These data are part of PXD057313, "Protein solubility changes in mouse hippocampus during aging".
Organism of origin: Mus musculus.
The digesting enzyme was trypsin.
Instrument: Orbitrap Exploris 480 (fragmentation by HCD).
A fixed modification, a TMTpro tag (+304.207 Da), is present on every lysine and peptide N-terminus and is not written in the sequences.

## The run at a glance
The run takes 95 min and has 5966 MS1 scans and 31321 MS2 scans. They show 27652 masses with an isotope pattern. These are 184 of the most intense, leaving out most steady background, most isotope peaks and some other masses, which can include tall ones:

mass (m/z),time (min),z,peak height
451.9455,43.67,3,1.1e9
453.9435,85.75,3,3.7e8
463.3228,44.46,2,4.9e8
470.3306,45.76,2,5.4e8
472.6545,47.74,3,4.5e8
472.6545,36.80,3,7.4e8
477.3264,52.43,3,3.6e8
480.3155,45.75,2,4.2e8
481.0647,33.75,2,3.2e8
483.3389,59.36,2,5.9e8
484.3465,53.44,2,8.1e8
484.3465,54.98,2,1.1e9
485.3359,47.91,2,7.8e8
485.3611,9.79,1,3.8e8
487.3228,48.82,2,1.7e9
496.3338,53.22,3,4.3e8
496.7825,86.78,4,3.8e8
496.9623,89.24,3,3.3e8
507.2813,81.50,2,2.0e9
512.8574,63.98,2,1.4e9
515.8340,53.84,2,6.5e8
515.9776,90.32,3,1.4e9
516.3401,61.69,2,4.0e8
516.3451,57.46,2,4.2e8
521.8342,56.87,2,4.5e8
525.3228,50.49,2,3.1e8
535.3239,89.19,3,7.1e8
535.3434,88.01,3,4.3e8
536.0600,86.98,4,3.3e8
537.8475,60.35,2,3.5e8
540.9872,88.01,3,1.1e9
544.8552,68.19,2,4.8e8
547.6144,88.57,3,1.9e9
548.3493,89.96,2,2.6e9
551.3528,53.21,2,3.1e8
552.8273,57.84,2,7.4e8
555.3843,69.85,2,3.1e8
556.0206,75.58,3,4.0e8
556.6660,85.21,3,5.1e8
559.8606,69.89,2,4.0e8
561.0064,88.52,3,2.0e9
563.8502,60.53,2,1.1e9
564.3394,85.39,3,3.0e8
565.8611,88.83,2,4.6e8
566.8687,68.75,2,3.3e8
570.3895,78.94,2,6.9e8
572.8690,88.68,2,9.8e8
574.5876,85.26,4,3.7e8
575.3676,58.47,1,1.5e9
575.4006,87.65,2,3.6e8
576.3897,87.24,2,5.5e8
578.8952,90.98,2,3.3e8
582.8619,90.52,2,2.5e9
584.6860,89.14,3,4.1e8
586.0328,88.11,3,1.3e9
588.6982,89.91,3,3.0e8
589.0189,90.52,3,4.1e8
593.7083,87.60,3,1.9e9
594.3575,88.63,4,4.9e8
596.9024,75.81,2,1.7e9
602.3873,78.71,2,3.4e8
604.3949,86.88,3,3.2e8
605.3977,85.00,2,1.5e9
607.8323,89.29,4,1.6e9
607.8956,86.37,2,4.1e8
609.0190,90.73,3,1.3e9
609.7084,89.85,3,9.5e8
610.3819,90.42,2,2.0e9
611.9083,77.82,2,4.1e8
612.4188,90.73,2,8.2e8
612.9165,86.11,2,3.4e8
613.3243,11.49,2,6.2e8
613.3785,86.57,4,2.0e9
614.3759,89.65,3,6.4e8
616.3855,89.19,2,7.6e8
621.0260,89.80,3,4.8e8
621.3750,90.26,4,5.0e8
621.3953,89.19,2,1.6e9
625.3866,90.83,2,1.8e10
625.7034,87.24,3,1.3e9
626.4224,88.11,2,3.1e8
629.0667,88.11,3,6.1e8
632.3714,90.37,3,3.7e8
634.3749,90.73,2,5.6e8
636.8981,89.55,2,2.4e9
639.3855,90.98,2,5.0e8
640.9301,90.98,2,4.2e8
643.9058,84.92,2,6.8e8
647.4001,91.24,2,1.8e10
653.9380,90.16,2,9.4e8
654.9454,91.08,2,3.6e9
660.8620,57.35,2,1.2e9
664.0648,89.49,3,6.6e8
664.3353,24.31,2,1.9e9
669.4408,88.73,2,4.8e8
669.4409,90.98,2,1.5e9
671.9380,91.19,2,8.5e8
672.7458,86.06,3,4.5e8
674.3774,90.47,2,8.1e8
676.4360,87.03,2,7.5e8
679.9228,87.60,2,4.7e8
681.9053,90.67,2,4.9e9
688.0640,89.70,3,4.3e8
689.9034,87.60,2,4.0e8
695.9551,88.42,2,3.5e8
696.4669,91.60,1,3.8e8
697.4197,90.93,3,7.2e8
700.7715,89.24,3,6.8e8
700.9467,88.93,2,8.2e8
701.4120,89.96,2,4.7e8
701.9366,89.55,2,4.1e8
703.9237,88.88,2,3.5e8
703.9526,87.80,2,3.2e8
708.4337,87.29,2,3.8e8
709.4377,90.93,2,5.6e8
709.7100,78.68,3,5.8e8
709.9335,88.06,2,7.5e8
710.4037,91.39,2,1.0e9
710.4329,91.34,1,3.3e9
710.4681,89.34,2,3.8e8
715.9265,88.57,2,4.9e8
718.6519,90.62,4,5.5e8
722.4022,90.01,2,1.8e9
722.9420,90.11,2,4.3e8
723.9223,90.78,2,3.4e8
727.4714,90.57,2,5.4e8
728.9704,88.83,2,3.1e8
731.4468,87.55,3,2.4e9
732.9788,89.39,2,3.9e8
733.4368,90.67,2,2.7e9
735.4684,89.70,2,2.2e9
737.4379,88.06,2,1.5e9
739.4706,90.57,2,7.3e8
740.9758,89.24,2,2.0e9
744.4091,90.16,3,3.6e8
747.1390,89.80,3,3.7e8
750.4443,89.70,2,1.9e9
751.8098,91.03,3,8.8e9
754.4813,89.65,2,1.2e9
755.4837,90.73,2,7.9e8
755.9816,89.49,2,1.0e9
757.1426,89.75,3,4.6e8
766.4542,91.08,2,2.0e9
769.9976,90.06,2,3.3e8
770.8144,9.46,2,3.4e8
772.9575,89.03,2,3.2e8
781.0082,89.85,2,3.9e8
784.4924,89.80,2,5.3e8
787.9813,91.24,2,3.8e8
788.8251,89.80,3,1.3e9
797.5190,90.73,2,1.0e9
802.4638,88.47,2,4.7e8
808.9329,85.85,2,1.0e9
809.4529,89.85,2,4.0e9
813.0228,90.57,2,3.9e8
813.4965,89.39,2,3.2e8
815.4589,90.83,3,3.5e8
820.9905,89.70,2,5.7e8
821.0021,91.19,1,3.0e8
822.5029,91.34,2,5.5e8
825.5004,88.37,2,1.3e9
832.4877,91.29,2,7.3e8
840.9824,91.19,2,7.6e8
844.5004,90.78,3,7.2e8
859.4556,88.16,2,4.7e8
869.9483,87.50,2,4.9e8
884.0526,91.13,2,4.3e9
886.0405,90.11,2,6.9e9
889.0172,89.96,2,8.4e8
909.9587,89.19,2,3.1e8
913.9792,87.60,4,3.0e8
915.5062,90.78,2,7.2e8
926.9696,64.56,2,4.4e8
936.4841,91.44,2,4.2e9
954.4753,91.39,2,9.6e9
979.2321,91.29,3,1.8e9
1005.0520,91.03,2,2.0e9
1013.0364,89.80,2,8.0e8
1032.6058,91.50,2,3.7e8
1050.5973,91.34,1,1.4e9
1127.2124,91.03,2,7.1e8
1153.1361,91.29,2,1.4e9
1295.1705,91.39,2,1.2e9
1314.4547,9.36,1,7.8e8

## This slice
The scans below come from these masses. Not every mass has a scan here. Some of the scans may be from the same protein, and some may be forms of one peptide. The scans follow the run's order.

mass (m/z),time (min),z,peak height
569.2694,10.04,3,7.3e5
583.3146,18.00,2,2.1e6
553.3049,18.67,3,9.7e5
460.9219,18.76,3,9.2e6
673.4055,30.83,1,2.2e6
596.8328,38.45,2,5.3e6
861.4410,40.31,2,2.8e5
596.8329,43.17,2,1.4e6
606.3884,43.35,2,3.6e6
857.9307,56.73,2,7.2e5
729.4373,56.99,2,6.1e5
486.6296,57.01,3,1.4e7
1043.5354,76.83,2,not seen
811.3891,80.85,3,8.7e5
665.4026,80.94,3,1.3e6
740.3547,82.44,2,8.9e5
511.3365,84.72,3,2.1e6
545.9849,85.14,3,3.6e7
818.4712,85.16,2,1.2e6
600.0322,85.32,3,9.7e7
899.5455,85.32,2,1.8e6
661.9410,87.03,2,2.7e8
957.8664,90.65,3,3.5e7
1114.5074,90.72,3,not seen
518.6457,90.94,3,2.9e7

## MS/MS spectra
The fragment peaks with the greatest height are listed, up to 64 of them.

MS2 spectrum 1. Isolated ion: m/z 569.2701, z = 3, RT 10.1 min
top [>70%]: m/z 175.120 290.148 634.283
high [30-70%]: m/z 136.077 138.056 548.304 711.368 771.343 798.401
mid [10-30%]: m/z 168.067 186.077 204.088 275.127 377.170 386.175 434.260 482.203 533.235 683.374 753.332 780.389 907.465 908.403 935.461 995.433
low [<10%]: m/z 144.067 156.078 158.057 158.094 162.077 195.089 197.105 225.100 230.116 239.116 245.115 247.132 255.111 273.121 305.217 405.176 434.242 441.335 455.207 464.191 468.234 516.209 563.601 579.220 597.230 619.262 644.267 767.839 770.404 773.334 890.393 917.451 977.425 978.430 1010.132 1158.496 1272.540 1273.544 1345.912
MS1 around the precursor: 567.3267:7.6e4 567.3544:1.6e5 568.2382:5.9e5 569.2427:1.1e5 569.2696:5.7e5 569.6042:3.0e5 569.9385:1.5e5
Peptide call: ENYSHHTQDDR (prob. 99%)
Source protein: TAF15 RNA polymerase II, TATA box binding protein (TBP)-associated factor (Taf15, Q8BQ46)
Labelled peaks: [(136.077, "Imm-Y"), (158.094, "y1-17"), (175.120, "y1"), (197.105, "int. SH-28"), (225.100, "int. SH"), (230.116, "int. TQ"), (239.116, "int. HT"), (247.132, "int. HH-28"), (273.121, "y2-17"), (275.127, "int. HH"), (290.148, "y2"), (305.217, "intact tag"), (377.170, "y6-18^2"), (386.175, "y6^2"), (405.176, "y3"), (434.260, "b1"), (468.234, "b5^2"), (482.203, "int. HTQD"), (516.209, "y4-17"), (533.235, "y4"), (548.304, "b2"), (634.283, "y5"), (683.374, "a3"), (711.368, "b3"), (753.332, "y6-18"), (770.404, "a4"), (771.343, "y6"), (780.389, "b4-18"), (798.401, "b4"), (890.393, "y7-18"), (907.465, "a5"), (908.403, "y7"), (917.451, "b5-18"), (935.461, "b5"), (977.425, "y8-18"), (978.430, "y8-18 M+1"), (995.433, "y8"), (1158.496, "y9"), (1272.540, "y10"), (1273.544, "y10 M+1")]

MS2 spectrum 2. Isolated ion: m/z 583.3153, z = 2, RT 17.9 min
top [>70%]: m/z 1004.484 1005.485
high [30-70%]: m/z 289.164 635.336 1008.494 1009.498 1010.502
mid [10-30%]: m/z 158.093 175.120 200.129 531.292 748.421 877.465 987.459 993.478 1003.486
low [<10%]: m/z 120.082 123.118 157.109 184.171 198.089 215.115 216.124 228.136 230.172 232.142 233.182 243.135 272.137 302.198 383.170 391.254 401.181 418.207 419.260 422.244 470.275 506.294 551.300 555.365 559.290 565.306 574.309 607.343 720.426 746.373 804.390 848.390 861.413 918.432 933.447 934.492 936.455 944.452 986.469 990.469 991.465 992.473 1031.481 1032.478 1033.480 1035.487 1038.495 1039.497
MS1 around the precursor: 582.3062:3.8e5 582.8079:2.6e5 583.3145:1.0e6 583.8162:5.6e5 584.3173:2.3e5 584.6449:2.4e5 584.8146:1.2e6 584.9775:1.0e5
Peptide call: GGSEIEGGR (prob. 99%)
Source protein: CLIP-associating protein 1 (Clasp1, Q80TV8)
Labelled peaks: [(157.109, "y1-18"), (158.093, "y1-17"), (175.120, "y1"), (215.115, "y2-17"), (232.142, "y2"), (272.137, "y3-17"), (289.164, "y3"), (401.181, "y4-17"), (418.207, "y4"), (419.260, "b2"), (506.294, "b3"), (531.292, "y5"), (574.309, "precursor-18^2"), (607.343, "a4"), (635.336, "b4"), (720.426, "a5"), (748.421, "b5"), (804.390, "y8"), (877.465, "b6"), (934.492, "b7")]

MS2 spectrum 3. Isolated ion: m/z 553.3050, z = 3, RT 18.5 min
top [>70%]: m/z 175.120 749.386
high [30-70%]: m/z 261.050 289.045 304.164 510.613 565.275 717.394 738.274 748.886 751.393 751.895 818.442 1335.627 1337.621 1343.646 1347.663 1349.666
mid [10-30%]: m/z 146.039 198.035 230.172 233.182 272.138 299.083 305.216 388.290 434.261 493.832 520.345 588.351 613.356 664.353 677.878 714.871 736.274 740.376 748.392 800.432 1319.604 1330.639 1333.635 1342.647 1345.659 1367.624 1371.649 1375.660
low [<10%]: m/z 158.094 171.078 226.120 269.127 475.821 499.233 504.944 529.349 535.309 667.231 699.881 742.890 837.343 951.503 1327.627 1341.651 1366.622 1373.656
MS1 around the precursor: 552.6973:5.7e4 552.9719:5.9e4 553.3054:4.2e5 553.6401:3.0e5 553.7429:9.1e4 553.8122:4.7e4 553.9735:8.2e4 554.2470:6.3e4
Peptide call: ETEEKEER (prob. 90%)
Source protein: Gag-Pol polyprotein (A0A240FAT1)
Labelled peaks: [(158.094, "y1-17"), (175.120, "y1"), (304.164, "y2"), (305.216, "intact tag"), (434.261, "b1"), (535.309, "b2"), (613.356, "b5^2"), (664.353, "b3"), (677.878, "b6^2")]

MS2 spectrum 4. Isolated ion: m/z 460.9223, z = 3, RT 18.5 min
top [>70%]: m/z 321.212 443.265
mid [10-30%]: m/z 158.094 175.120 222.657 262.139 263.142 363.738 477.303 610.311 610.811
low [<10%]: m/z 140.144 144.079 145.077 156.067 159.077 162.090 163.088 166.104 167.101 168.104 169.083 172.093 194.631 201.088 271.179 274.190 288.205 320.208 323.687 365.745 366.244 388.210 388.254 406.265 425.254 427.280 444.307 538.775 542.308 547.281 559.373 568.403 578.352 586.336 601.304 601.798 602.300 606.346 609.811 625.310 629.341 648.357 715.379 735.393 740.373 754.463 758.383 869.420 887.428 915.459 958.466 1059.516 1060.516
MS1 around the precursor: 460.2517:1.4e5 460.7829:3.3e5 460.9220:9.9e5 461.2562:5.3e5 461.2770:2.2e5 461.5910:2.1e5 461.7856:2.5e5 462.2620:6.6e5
Peptide call: TAEESDRLR (prob. 99%)
Source protein: Afadin (Afdn, Q9QZQ1)
Labelled peaks: [(158.094, "y1-17"), (175.120, "y1"), (222.657, "y3^2"), (271.179, "y2-17"), (288.205, "y2"), (323.687, "y5^2"), (388.210, "y6^2"), (406.265, "b1"), (427.280, "y3-17"), (444.307, "y3"), (477.303, "b2"), (542.308, "y4-17"), (547.281, "b7^2"), (578.352, "a3"), (606.346, "b3"), (629.341, "y5-17"), (735.393, "b4"), (758.383, "y6-17"), (887.428, "y7-17"), (958.466, "y8-17")]

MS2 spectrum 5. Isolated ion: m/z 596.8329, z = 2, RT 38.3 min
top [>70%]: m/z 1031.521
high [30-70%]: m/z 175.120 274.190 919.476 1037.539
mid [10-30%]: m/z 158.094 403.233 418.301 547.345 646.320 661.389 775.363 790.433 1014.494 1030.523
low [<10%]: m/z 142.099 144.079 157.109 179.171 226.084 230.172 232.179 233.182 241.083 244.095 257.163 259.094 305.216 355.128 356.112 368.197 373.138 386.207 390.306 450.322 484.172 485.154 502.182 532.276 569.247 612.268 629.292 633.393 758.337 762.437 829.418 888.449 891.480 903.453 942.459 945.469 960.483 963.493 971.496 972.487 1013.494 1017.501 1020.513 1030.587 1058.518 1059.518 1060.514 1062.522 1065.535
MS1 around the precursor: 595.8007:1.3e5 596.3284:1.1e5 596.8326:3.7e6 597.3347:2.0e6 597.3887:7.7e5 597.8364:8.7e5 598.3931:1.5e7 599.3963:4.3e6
Peptide call: IENEEVR (prob. 99%)
Source protein: SLIT-ROBO Rho GTPase-activating protein 3 (Srgap3, Q812A2)
Labelled peaks: [(157.109, "y1-18"), (158.094, "y1-17"), (175.120, "y1"), (226.084, "int. EN-18"), (241.083, "int. EE-18"), (244.095, "int. EN"), (257.163, "y2-17"), (259.094, "int. EE"), (274.190, "y2"), (305.216, "intact tag"), (355.128, "int. ENE-18"), (373.138, "int. ENE"), (386.207, "y3-17"), (390.306, "a1"), (403.233, "y3"), (418.301, "b1"), (502.182, "int. ENEE"), (532.276, "y4"), (547.345, "b2"), (629.292, "y5-17"), (633.393, "a3"), (646.320, "y5"), (661.389, "b3"), (758.337, "y6-17"), (762.437, "a4"), (775.363, "y6"), (790.433, "b4"), (891.480, "a5"), (919.476, "b5")]

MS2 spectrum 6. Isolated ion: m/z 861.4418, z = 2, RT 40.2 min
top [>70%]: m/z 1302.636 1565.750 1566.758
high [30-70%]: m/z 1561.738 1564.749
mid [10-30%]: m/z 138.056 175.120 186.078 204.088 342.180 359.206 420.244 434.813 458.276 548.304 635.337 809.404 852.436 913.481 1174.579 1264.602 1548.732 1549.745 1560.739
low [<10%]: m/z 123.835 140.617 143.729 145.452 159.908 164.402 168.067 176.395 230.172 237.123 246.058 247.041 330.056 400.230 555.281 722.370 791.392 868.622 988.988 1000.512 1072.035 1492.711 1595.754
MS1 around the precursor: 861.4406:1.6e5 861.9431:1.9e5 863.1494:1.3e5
Peptide call: DGASSSPAASEVPSR (prob. 99%)
Source protein: Ubiquitin carboxyl-terminal hydrolase MINDY-2 (Mindy2, Q6PDI6)
Labelled peaks: [(175.120, "y1"), (342.180, "y3-17"), (359.206, "y3"), (420.244, "b1"), (458.276, "y4"), (548.304, "b3"), (555.281, "int. PAASEV"), (635.337, "b4"), (722.370, "b5"), (791.392, "b6-18"), (809.404, "b6"), (852.436, "precursor-18^2"), (913.481, "y9"), (1000.512, "y10"), (1174.579, "y12"), (1264.602, "b11"), (1302.636, "y14")]

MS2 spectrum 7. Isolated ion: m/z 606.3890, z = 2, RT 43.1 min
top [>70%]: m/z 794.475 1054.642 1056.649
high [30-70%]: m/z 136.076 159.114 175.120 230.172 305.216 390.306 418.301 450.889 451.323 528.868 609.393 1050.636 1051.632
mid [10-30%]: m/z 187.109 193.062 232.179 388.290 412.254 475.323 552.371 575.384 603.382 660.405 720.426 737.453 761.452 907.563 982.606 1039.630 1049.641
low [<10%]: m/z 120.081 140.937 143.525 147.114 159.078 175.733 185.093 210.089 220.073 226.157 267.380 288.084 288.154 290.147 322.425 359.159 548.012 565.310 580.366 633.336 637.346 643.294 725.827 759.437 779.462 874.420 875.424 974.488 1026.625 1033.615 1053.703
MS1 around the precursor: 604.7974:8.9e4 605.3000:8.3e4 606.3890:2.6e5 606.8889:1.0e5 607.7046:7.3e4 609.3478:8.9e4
Peptide call: IGAGASK (prob. 70%)
Source protein: Rho GTPase-activating protein 17 (Arhgap17, Q3UIA2), if the peptide is right
Labelled peaks: [(305.216, "intact tag"), (390.306, "a1"), (418.301, "b1"), (451.323, "y1"), (475.323, "b2"), (575.384, "a4"), (603.382, "b4"), (609.393, "y3"), (720.426, "y5-17"), (737.453, "y5"), (761.452, "b6"), (794.475, "y6")]

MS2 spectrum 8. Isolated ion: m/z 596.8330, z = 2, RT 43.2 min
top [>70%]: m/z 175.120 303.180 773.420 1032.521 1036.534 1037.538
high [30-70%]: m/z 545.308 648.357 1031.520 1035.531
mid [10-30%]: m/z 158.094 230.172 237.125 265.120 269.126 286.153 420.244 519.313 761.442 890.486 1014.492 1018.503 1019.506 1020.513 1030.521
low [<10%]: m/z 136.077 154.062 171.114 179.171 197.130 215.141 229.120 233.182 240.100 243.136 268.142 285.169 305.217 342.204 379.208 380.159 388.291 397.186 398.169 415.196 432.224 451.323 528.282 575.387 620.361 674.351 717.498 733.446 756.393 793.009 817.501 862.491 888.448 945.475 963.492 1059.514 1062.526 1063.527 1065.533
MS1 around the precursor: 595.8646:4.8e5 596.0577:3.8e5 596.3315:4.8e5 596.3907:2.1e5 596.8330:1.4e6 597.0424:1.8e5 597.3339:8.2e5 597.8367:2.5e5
Peptide call: DVELEQR (prob. 99%)
Source protein: Protein DOP1A (Dop1a, Q8BL99)
Labelled peaks: [(158.094, "y1-17"), (175.120, "y1"), (215.141, "int. EL-28"), (229.120, "int. VE"), (243.136, "int. EL"), (285.169, "y2-18"), (286.153, "y2-17"), (303.180, "y2"), (305.217, "intact tag"), (342.204, "int. VEL"), (415.196, "y3-17"), (420.244, "b1"), (432.224, "y3"), (519.313, "b2"), (528.282, "y4-17"), (545.308, "y4"), (620.361, "a3"), (648.357, "b3"), (674.351, "y5"), (733.446, "a4"), (756.393, "y6-17"), (761.442, "b4"), (773.420, "y6"), (862.491, "a5"), (890.486, "b5")]

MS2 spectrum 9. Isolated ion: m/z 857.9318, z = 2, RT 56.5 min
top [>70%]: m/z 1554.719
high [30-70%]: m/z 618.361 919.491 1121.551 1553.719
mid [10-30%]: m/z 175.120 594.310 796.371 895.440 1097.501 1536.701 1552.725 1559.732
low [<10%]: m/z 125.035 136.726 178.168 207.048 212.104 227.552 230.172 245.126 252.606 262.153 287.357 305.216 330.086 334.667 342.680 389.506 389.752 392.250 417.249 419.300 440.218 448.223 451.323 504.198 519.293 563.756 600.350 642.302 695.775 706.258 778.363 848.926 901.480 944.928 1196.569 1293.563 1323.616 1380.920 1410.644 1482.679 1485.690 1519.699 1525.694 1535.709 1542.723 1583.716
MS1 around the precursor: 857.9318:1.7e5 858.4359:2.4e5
Peptide call: SSDSDVSDVSAVSR (prob. 99%)
Source protein: Regulating synaptic membrane exocytosis protein 2 (Rims2, Q9EQZ7)
Labelled peaks: [(175.120, "y1"), (245.126, "y2-17"), (262.153, "y2"), (305.216, "intact tag"), (392.250, "b1"), (519.293, "y5"), (594.310, "b3"), (600.350, "y6-18"), (618.361, "y6"), (778.363, "b5-18"), (796.371, "b5"), (848.926, "precursor-18^2"), (895.440, "b6"), (901.480, "y9-18"), (919.491, "y9"), (1097.501, "b8"), (1121.551, "y11"), (1196.569, "b9"), (1323.616, "y13")]

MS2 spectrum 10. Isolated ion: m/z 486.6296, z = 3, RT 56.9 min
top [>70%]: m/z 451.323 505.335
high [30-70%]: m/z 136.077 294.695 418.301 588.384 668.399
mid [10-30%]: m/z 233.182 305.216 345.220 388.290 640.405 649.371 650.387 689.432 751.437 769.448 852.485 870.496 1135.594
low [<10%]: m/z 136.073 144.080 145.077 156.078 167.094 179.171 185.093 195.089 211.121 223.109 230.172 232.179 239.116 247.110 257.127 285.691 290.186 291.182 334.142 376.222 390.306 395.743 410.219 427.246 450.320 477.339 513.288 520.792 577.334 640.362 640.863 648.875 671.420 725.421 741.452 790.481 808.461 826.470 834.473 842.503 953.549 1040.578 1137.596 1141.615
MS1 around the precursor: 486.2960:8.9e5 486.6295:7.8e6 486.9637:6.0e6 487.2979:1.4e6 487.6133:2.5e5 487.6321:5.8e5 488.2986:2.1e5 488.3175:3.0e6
Peptide call: LSYTTHK (prob. 99%)
Source protein: Brain-enriched guanylate kinase-associated protein (Begain, Q68EF6)
Labelled peaks: [(136.077, "Imm-Y"), (211.121, "int. TH-28"), (239.116, "int. TH"), (294.695, "y2^2"), (305.216, "intact tag"), (345.220, "y3^2"), (390.306, "a1"), (395.743, "y4^2"), (418.301, "b1"), (451.323, "y1"), (477.339, "a2"), (505.335, "b2"), (520.792, "y6^2"), (588.384, "y2"), (640.405, "a3"), (650.387, "b3-18"), (668.399, "b3"), (671.420, "y3-18"), (689.432, "y3"), (741.452, "a4"), (751.437, "b4-18"), (769.448, "b4"), (790.481, "y4"), (842.503, "a5"), (852.485, "b5-18"), (870.496, "b5"), (953.549, "y5"), (1040.578, "y6")]

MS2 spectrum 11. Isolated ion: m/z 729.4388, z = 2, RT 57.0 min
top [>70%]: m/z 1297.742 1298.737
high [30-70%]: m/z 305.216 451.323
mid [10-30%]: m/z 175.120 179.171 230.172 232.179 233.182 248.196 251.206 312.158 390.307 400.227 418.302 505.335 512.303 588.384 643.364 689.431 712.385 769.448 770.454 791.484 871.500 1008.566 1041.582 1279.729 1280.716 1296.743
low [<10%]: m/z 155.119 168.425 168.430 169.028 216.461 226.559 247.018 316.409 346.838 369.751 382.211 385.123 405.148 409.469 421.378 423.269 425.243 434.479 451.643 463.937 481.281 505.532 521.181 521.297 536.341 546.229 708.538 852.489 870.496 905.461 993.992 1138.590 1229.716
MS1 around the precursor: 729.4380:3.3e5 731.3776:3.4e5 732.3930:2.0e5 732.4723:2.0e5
Same neutral mass as scan 10, in a different charge state and at about the same time. The peaks in common include that scan's b1, b2, b4, b5, y1, y2 and y3.
Peptide call: LSYTTHK (prob. 95%)
Source protein: Brain-enriched guanylate kinase-associated protein (Begain, Q68EF6)
Labelled peaks: [(305.216, "intact tag"), (390.307, "a1"), (418.302, "b1"), (451.323, "y1"), (505.335, "b2"), (588.384, "y2"), (689.431, "y3"), (769.448, "b4"), (852.489, "b5-18"), (870.496, "b5")]

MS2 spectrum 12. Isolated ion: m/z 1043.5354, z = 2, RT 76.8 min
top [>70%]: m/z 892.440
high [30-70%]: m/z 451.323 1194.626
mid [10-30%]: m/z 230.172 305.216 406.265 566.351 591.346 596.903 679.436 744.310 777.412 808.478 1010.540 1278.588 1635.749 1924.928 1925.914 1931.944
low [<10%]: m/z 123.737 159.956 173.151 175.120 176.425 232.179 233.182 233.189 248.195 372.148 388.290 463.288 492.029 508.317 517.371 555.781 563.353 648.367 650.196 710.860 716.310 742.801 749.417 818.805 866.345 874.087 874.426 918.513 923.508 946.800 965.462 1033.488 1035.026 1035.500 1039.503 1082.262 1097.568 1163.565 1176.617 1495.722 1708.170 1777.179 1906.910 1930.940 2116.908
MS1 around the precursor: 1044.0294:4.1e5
Peptide call: TGQGEDPSSDELDK (prob. 99%)
Source protein: E3 UFM1-protein ligase 1 (Ufl1, Q8CCJ3)
Labelled peaks: [(305.216, "intact tag"), (406.265, "b1"), (451.323, "y1"), (463.288, "b2"), (563.353, "a3"), (566.351, "y2"), (591.346, "b3"), (648.367, "b4"), (679.436, "y3"), (749.417, "a5"), (777.412, "b5"), (808.478, "y4"), (874.426, "b6-18"), (892.440, "b6"), (923.508, "y5"), (1010.540, "y6"), (1035.026, "precursor-17^2"), (1097.568, "y7"), (1163.565, "b9"), (1176.617, "y8-18"), (1194.626, "y8"), (1278.588, "b10"), (1495.722, "y11"), (1635.749, "b13")]

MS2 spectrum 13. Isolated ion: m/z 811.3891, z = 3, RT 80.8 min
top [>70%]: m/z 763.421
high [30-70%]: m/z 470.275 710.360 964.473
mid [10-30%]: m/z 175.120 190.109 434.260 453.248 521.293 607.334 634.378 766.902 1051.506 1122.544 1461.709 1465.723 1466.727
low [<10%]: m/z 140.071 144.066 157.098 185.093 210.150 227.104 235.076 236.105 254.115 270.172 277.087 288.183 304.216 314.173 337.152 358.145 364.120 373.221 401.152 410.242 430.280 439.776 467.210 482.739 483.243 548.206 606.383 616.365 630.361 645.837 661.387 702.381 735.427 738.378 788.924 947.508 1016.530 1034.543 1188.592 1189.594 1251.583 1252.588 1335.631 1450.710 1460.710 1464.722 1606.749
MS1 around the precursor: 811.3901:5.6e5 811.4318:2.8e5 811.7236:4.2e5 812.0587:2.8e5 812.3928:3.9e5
Peptide call: ESLEPSSM(+15.99)EASPEMHPPTR (prob. 99%)
Source protein: Brain-enriched guanylate kinase-associated protein (Begain, Q68EF6)
Labelled peaks: [(157.098, "int. PS-28"), (175.120, "y1"), (185.093, "int. PS"), (227.104, "int. EP"), (235.076, "int. SM(+15.99)"), (277.087, "int. M(+15.99)E"), (358.145, "int. PEM"), (364.120, "int. SM(+15.99)E"), (373.221, "y3"), (434.260, "b1"), (453.248, "y4-17"), (470.275, "y4"), (482.739, "y8^2"), (521.293, "b2"), (548.206, "int. PSSM(+15.99)E"), (606.383, "a3"), (607.334, "y5"), (616.365, "b3-18"), (634.378, "b3"), (735.427, "a4"), (738.378, "y6"), (763.421, "b4"), (947.508, "b6"), (964.473, "y8"), (1016.530, "b7-18"), (1034.543, "b7"), (1051.506, "y9"), (1122.544, "y10"), (1251.583, "y11"), (1252.588, "y11 M+1")]

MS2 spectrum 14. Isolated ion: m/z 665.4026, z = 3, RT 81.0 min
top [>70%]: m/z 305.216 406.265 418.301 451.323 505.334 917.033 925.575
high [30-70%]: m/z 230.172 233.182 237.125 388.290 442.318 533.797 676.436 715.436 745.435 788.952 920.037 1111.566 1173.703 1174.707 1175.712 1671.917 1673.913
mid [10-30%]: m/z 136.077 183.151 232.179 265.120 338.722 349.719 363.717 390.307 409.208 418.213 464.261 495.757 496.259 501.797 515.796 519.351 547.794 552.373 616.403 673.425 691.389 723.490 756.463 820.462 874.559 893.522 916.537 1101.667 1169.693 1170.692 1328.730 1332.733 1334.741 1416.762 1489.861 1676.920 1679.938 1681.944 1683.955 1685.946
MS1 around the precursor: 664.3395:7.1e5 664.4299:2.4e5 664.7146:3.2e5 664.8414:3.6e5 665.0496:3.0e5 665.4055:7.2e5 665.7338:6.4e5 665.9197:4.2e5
Peptide call: LSPSYGSDKK (prob. 35%)
Source protein: Microtubule-associated serine/threonine-protein kinase 4 (Mast4, Q811L6), if the peptide is right
Labelled peaks: [(136.077, "Imm-Y"), (305.216, "intact tag"), (390.307, "a1"), (418.301, "b1"), (442.318, "y2^2"), (451.323, "y1"), (505.334, "b2"), (745.435, "y8^2"), (788.952, "y9^2"), (1111.566, "b8"), (1489.861, "y8")]

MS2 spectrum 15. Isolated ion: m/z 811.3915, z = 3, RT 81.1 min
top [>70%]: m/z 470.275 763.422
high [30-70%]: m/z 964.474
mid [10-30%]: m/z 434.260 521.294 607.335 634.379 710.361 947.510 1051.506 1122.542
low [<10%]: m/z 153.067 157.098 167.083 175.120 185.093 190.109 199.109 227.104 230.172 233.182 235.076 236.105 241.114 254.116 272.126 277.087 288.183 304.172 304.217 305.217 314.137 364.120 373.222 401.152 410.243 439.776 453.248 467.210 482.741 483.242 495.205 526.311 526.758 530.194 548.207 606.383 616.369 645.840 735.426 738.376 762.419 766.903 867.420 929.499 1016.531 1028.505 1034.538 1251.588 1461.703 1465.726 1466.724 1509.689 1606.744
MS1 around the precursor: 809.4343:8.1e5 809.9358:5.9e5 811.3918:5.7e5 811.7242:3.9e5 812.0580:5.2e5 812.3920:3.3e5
Same precursor as scan 13 and at about the same time. Recurring here: that scan's y4, y5, y6, y8, y8^2, y9, y10 and y11.
Peptide call: ESLEPSSM(+15.99)EASPEMHPPTR (prob. 99%)
Source protein: Brain-enriched guanylate kinase-associated protein (Begain, Q68EF6)
Labelled peaks: [(157.098, "int. PS-28"), (167.083, "int. PS-18"), (175.120, "y1"), (185.093, "int. PS"), (199.109, "int. PT"), (227.104, "int. EP"), (235.076, "int. SM(+15.99)"), (254.116, "int. PSS-18"), (272.126, "int. PSS"), (277.087, "int. M(+15.99)E"), (304.172, "y5^2"), (305.217, "intact tag"), (314.137, "int. EPS"), (364.120, "int. SM(+15.99)E"), (373.222, "y3"), (434.260, "b1"), (453.248, "y4-17"), (470.275, "y4"), (482.741, "y8^2"), (495.205, "int. PEMH"), (521.294, "b2"), (548.207, "int. PSSM(+15.99)E"), (606.383, "a3"), (607.335, "y5"), (616.369, "b3-18"), (634.379, "b3"), (735.426, "a4"), (738.376, "y6"), (763.422, "b4"), (867.420, "y7"), (929.499, "b6-18"), (947.510, "b6"), (964.474, "y8"), (1016.531, "b7-18"), (1034.538, "b7"), (1051.506, "y9"), (1122.542, "y10"), (1251.588, "y11")]

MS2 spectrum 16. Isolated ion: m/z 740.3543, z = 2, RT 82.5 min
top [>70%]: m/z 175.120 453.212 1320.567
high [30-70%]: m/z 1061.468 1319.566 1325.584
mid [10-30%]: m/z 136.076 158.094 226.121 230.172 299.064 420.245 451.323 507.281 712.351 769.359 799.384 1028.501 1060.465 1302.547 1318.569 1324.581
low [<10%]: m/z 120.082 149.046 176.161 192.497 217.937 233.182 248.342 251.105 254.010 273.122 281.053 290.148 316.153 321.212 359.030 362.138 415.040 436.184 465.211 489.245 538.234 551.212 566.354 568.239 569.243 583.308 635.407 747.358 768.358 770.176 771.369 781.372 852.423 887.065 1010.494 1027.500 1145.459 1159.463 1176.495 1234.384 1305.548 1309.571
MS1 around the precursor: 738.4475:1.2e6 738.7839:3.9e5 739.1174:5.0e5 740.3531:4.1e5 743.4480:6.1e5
Peptide call: DYESLDYDR (prob. 99%)
Source protein: H(+)/Cl(-) exchange transporter 6 (Clcn6, O35454)
Labelled peaks: [(136.076, "Imm-Y"), (158.094, "y1-17"), (175.120, "y1"), (273.122, "y2-17"), (290.148, "y2"), (316.153, "int. SLD"), (420.245, "b1"), (436.184, "y3-17"), (453.212, "y3"), (551.212, "y4-17"), (568.239, "y4"), (583.308, "b2"), (712.351, "b3"), (768.358, "y6"), (781.372, "b4-18"), (799.384, "b4"), (1027.500, "b6"), (1060.465, "y8")]

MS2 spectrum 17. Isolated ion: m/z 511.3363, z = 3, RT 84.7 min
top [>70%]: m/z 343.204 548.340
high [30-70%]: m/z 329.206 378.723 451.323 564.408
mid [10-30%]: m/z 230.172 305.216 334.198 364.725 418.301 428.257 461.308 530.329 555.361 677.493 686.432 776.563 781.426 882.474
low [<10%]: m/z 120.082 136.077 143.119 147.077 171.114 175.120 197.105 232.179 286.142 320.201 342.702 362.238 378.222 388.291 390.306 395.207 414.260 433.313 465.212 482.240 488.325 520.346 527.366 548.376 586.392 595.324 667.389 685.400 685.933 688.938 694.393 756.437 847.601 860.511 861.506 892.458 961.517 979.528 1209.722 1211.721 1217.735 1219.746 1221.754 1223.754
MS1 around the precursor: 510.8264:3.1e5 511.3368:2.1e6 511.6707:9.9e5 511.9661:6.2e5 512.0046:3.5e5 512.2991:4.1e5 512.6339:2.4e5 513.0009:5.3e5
Peptide call: GVSHAVLLK (prob. 99%)
Source protein: All-trans-retinol 13,14-reductase (Retsat, Q64FW2)
Labelled peaks: [(143.119, "int. AV-28"), (171.114, "int. AV"), (305.216, "intact tag"), (334.198, "b4-18^2"), (343.204, "b4^2"), (362.238, "b1"), (378.723, "b5^2"), (395.207, "int. VSHA"), (428.257, "b6^2"), (433.313, "a2"), (451.323, "y1"), (461.308, "b2"), (520.346, "a3"), (530.329, "b3-18"), (548.340, "b3"), (564.408, "y2"), (667.389, "b4-18"), (677.493, "y3"), (685.400, "b4"), (756.437, "b5"), (776.563, "y4"), (847.601, "y5")]

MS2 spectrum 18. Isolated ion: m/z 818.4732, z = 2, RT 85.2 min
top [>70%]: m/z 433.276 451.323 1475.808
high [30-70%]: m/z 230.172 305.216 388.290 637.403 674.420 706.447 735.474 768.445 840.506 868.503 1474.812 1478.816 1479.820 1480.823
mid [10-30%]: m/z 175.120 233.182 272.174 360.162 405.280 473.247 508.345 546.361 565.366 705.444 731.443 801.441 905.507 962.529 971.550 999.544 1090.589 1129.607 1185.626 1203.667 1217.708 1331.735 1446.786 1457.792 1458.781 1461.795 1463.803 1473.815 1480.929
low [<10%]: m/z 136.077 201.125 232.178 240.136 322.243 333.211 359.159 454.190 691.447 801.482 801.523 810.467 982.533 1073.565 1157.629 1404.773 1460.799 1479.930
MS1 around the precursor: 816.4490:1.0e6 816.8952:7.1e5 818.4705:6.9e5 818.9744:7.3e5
Peptide call: QLQGHMWK (prob. 99%)
Source protein: Enolase-phosphatase E1 (Enoph1, Q8BGB7)
Labelled peaks: [(305.216, "intact tag"), (405.280, "a1"), (433.276, "b1"), (451.323, "y1"), (454.190, "int. QGHM"), (546.361, "b2"), (637.403, "y2"), (674.420, "b3"), (731.443, "b4"), (768.445, "y3"), (840.506, "a5"), (868.503, "b5"), (905.507, "y4"), (962.529, "y5"), (971.550, "a6"), (999.544, "b6"), (1073.565, "y6-17"), (1090.589, "y6"), (1157.629, "a7"), (1185.626, "b7"), (1203.667, "y7")]

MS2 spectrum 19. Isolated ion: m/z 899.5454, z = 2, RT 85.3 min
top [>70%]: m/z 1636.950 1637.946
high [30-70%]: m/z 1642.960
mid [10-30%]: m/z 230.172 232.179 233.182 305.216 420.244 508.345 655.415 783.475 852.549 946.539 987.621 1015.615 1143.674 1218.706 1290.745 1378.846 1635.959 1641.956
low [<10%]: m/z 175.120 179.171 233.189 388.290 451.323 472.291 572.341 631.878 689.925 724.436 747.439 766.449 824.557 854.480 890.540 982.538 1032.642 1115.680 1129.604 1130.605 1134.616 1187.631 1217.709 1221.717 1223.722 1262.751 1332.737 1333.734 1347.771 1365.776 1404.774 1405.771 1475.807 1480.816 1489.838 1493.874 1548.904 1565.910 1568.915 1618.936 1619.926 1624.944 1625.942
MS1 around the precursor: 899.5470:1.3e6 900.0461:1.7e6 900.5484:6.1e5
Peptide call: DKYQFGK (prob. 99%)
Source protein: Unconventional myosin-Va (Myo5a, Q99104)
Labelled peaks: [(305.216, "intact tag"), (420.244, "b1"), (451.323, "y1"), (508.345, "y2"), (572.341, "b4^2"), (655.415, "y3"), (689.925, "y6^2"), (724.436, "int. KYQ"), (766.449, "y4-17"), (783.475, "y4"), (824.557, "a2"), (852.549, "b2"), (890.540, "precursor-18^2"), (946.539, "y5"), (987.621, "a3"), (1015.615, "b3"), (1115.680, "a4"), (1143.674, "b4"), (1262.751, "a5"), (1290.745, "b5"), (1347.771, "b6"), (1378.846, "y6")]

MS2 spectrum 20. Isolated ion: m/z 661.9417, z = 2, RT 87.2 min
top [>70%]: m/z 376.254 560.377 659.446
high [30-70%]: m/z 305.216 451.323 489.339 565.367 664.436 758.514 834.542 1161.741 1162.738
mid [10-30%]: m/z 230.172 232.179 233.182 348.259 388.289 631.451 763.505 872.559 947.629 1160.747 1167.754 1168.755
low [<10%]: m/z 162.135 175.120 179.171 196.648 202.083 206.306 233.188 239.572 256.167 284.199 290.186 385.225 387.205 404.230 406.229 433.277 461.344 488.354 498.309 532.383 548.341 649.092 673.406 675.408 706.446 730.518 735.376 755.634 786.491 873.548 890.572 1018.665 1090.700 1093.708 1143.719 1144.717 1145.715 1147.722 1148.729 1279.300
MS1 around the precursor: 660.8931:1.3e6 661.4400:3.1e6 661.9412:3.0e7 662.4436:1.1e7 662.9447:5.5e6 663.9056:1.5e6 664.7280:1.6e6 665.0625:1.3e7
Peptide call: AIAVVNK (prob. 99%)
Source protein: Afadin (Afdn, Q9QZQ1)
Labelled peaks: [(284.199, "int. IAV"), (305.216, "intact tag"), (348.259, "a1"), (376.254, "b1"), (451.323, "y1"), (461.344, "a2"), (489.339, "b2"), (532.383, "a3"), (548.341, "y2-17"), (560.377, "b3"), (565.367, "y2"), (631.451, "a4"), (659.446, "b4"), (664.436, "y3"), (730.518, "a5"), (758.514, "b5"), (763.505, "y4"), (834.542, "y5"), (872.559, "b6"), (947.629, "y6")]

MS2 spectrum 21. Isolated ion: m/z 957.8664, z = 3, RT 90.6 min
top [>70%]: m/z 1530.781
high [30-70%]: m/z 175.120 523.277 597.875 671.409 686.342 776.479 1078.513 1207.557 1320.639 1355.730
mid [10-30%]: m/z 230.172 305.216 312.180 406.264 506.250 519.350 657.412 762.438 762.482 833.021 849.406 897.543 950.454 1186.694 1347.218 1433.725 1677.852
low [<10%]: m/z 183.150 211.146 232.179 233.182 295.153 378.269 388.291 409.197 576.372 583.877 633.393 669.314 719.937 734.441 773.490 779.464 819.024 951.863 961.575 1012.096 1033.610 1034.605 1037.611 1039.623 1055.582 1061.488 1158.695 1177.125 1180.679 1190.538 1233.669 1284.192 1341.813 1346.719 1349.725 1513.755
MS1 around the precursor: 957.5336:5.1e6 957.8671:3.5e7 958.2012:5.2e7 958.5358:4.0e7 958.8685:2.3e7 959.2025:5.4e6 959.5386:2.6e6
Peptide call: TLGGEKFPLIEQTYYPNHR (prob. 99%)
Source protein: Synapsin-2 (Syn2, Q64332)
Labelled peaks: [(175.120, "y1"), (183.150, "int. PL-28"), (211.146, "int. PL"), (295.153, "y2-17"), (305.216, "intact tag"), (312.180, "y2"), (378.269, "a1"), (406.264, "b1"), (409.197, "y3-17"), (506.250, "y4-17"), (519.350, "b2"), (523.277, "y4"), (576.372, "b3"), (597.875, "b6^2"), (633.393, "b4"), (669.314, "y5-17"), (671.409, "b7^2"), (686.342, "y5"), (719.937, "b8^2"), (734.441, "a5"), (762.438, "b5"), (776.479, "b9^2"), (833.021, "b10^2"), (849.406, "y6"), (897.543, "b11^2"), (950.454, "y7"), (951.863, "precursor-18^3"), (961.575, "b12^2"), (1012.096, "b13^2"), (1055.582, "y14^2"), (1061.488, "y8-17"), (1078.513, "y8"), (1177.125, "y17^2"), (1190.538, "y9-17"), (1207.557, "y9"), (1233.669, "y18^2"), (1320.639, "y10"), (1341.813, "b7"), (1433.725, "y11"), (1513.755, "y12-17"), (1530.781, "y12"), (1677.852, "y13")]

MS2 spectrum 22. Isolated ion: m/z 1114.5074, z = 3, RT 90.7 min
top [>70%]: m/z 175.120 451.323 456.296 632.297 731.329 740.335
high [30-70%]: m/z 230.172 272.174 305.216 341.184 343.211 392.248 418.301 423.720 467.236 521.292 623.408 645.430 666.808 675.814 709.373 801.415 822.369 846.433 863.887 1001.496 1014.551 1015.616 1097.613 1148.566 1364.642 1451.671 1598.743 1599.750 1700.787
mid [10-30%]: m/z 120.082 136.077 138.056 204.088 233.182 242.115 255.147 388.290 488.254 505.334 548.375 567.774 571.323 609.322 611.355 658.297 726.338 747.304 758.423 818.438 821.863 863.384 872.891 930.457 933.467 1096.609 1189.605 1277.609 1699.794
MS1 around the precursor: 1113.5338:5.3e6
Peptide call: TDSTHSSNESEYTFSSEFAETEDIAPR (prob. 99%)
Source protein: Unconventional myosin-Va (Myo5a, Q99104)
Labelled peaks: [(120.082, "Imm-F"), (136.077, "Imm-Y"), (175.120, "y1"), (255.147, "y2-17"), (272.174, "y2"), (305.216, "intact tag"), (343.211, "y3"), (423.720, "b5^2"), (456.296, "y4"), (467.236, "b6^2"), (521.292, "b2"), (567.774, "b8^2"), (571.323, "y5"), (632.297, "b9^2"), (666.808, "b10-18^2"), (675.814, "b10^2"), (709.373, "b4"), (726.338, "y13^2"), (731.329, "b11-18^2"), (740.335, "b11^2"), (801.415, "y7"), (818.438, "a5"), (821.863, "b12^2"), (822.369, "b12^2 M+1"), (846.433, "b5"), (863.384, "b13-18^2"), (863.887, "b13-18^2 M+1"), (930.457, "y8"), (933.467, "b6"), (1001.496, "y9"), (1148.566, "y10"), (1277.609, "y11"), (1364.642, "y12"), (1451.671, "y13"), (1598.743, "y14"), (1599.750, "y14 M+1"), (1699.794, "y15"), (1700.787, "y15 M+1")]

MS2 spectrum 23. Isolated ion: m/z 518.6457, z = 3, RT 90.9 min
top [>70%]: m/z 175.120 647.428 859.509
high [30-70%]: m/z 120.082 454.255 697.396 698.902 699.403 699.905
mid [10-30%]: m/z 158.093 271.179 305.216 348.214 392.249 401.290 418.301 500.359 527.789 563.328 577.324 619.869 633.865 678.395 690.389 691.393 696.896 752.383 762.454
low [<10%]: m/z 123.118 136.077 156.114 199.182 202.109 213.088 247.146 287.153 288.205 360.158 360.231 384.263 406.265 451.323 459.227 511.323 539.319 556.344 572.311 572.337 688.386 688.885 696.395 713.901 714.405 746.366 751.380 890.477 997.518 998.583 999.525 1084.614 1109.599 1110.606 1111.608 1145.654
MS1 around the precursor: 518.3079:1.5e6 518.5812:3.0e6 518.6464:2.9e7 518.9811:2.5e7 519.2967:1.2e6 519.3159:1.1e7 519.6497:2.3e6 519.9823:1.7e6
Peptide call: SFRPDFVLIR (prob. 99%)
Source protein: Synapsin-2 (Syn2, Q64332)
Labelled peaks: [(120.082, "Imm-F"), (158.093, "y1-17"), (175.120, "y1"), (213.088, "int. PD"), (247.146, "int. FV"), (271.179, "y2-17"), (288.205, "y2"), (305.216, "intact tag"), (348.214, "b3^2"), (360.158, "int. PDF"), (360.231, "int. FVL"), (384.263, "y3-17"), (392.249, "b1"), (401.290, "y3"), (454.255, "b5^2"), (459.227, "int. PDFV"), (500.359, "y4"), (511.323, "a2"), (527.789, "b6^2"), (539.319, "b2"), (572.311, "int. PDFVL"), (577.324, "b7^2"), (633.865, "b8^2"), (647.428, "y5"), (678.395, "b3-17"), (762.454, "y6"), (859.509, "y7"), (890.477, "b5-17"), (998.583, "y8-17"), (1145.654, "y9-17")]

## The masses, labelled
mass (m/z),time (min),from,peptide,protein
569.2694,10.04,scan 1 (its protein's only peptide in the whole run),ENYSHHTQDDR,Taf15 (rests on one peptide)
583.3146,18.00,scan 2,GGSEIEGGR,Clasp1
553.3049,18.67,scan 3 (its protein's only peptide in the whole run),ETEEKEER,Gag-Pol polyprotein (A0A240FAT1) (rests on one peptide)
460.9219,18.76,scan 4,TAEESDRLR,Afdn
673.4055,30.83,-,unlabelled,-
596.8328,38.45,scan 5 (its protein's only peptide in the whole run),IENEEVR,Srgap3 (rests on one peptide)
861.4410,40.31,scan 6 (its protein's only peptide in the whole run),DGASSSPAASEVPSR,Mindy2 (rests on one peptide)
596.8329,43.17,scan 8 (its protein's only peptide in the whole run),DVELEQR,Dop1a (rests on one peptide)
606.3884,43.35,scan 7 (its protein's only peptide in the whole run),IGAGASK (uncertain),"Arhgap17, if the peptide is right (rests on one peptide)"
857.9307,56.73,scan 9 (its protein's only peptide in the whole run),SSDSDVSDVSAVSR,Rims2 (rests on one peptide)
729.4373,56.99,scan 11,LSYTTHK,Begain
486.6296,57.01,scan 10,LSYTTHK,Begain
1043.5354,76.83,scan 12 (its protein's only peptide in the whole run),TGQGEDPSSDELDK,Ufl1 (rests on one peptide)
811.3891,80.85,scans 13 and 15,ESLEPSSM(+15.99)EASPEMHPPTR,Begain
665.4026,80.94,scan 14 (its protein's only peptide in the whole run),LSPSYGSDKK (only a guess),"Mast4, if the peptide is right (rests on one peptide)"
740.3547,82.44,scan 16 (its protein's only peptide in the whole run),DYESLDYDR,Clcn6 (rests on one peptide)
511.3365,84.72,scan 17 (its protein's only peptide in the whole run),GVSHAVLLK,Retsat (rests on one peptide)
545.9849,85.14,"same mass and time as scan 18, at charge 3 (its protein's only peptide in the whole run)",QLQGHMWK,Enoph1 (rests on one peptide)
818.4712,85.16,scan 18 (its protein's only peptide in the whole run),QLQGHMWK,Enoph1 (rests on one peptide)
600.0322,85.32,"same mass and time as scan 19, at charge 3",DKYQFGK,Myo5a
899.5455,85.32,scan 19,DKYQFGK,Myo5a
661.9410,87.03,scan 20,AIAVVNK,Afdn
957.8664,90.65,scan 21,TLGGEKFPLIEQTYYPNHR,Syn2
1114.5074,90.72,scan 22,TDSTHSSNESEYTFSSEFAETEDIAPR,Myo5a
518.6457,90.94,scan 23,SFRPDFVLIR,Syn2

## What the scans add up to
- Scans 4 and 20: 2 peptides of Afadin (Afdn, Q9QZQ1). These scans cover residues 663-669 and 1548-1556 of its 1820 residues.
- Scans 10, 11, 13 and 15: 2 peptides of Brain-enriched guanylate kinase-associated protein (Begain, Q68EF6). These scans cover residues 18-24 and 550-568 of its 600 residues.
- Scans 19 and 22: 2 peptides of Unconventional myosin-Va (Myo5a, Q99104). These scans cover residues 739-745 and 1113-1139 of its 1853 residues.
- Scans 21 and 23: 2 peptides of Synapsin-2 (Syn2, Q64332). These scans cover residues 178-187 and 239-257 of its 586 residues.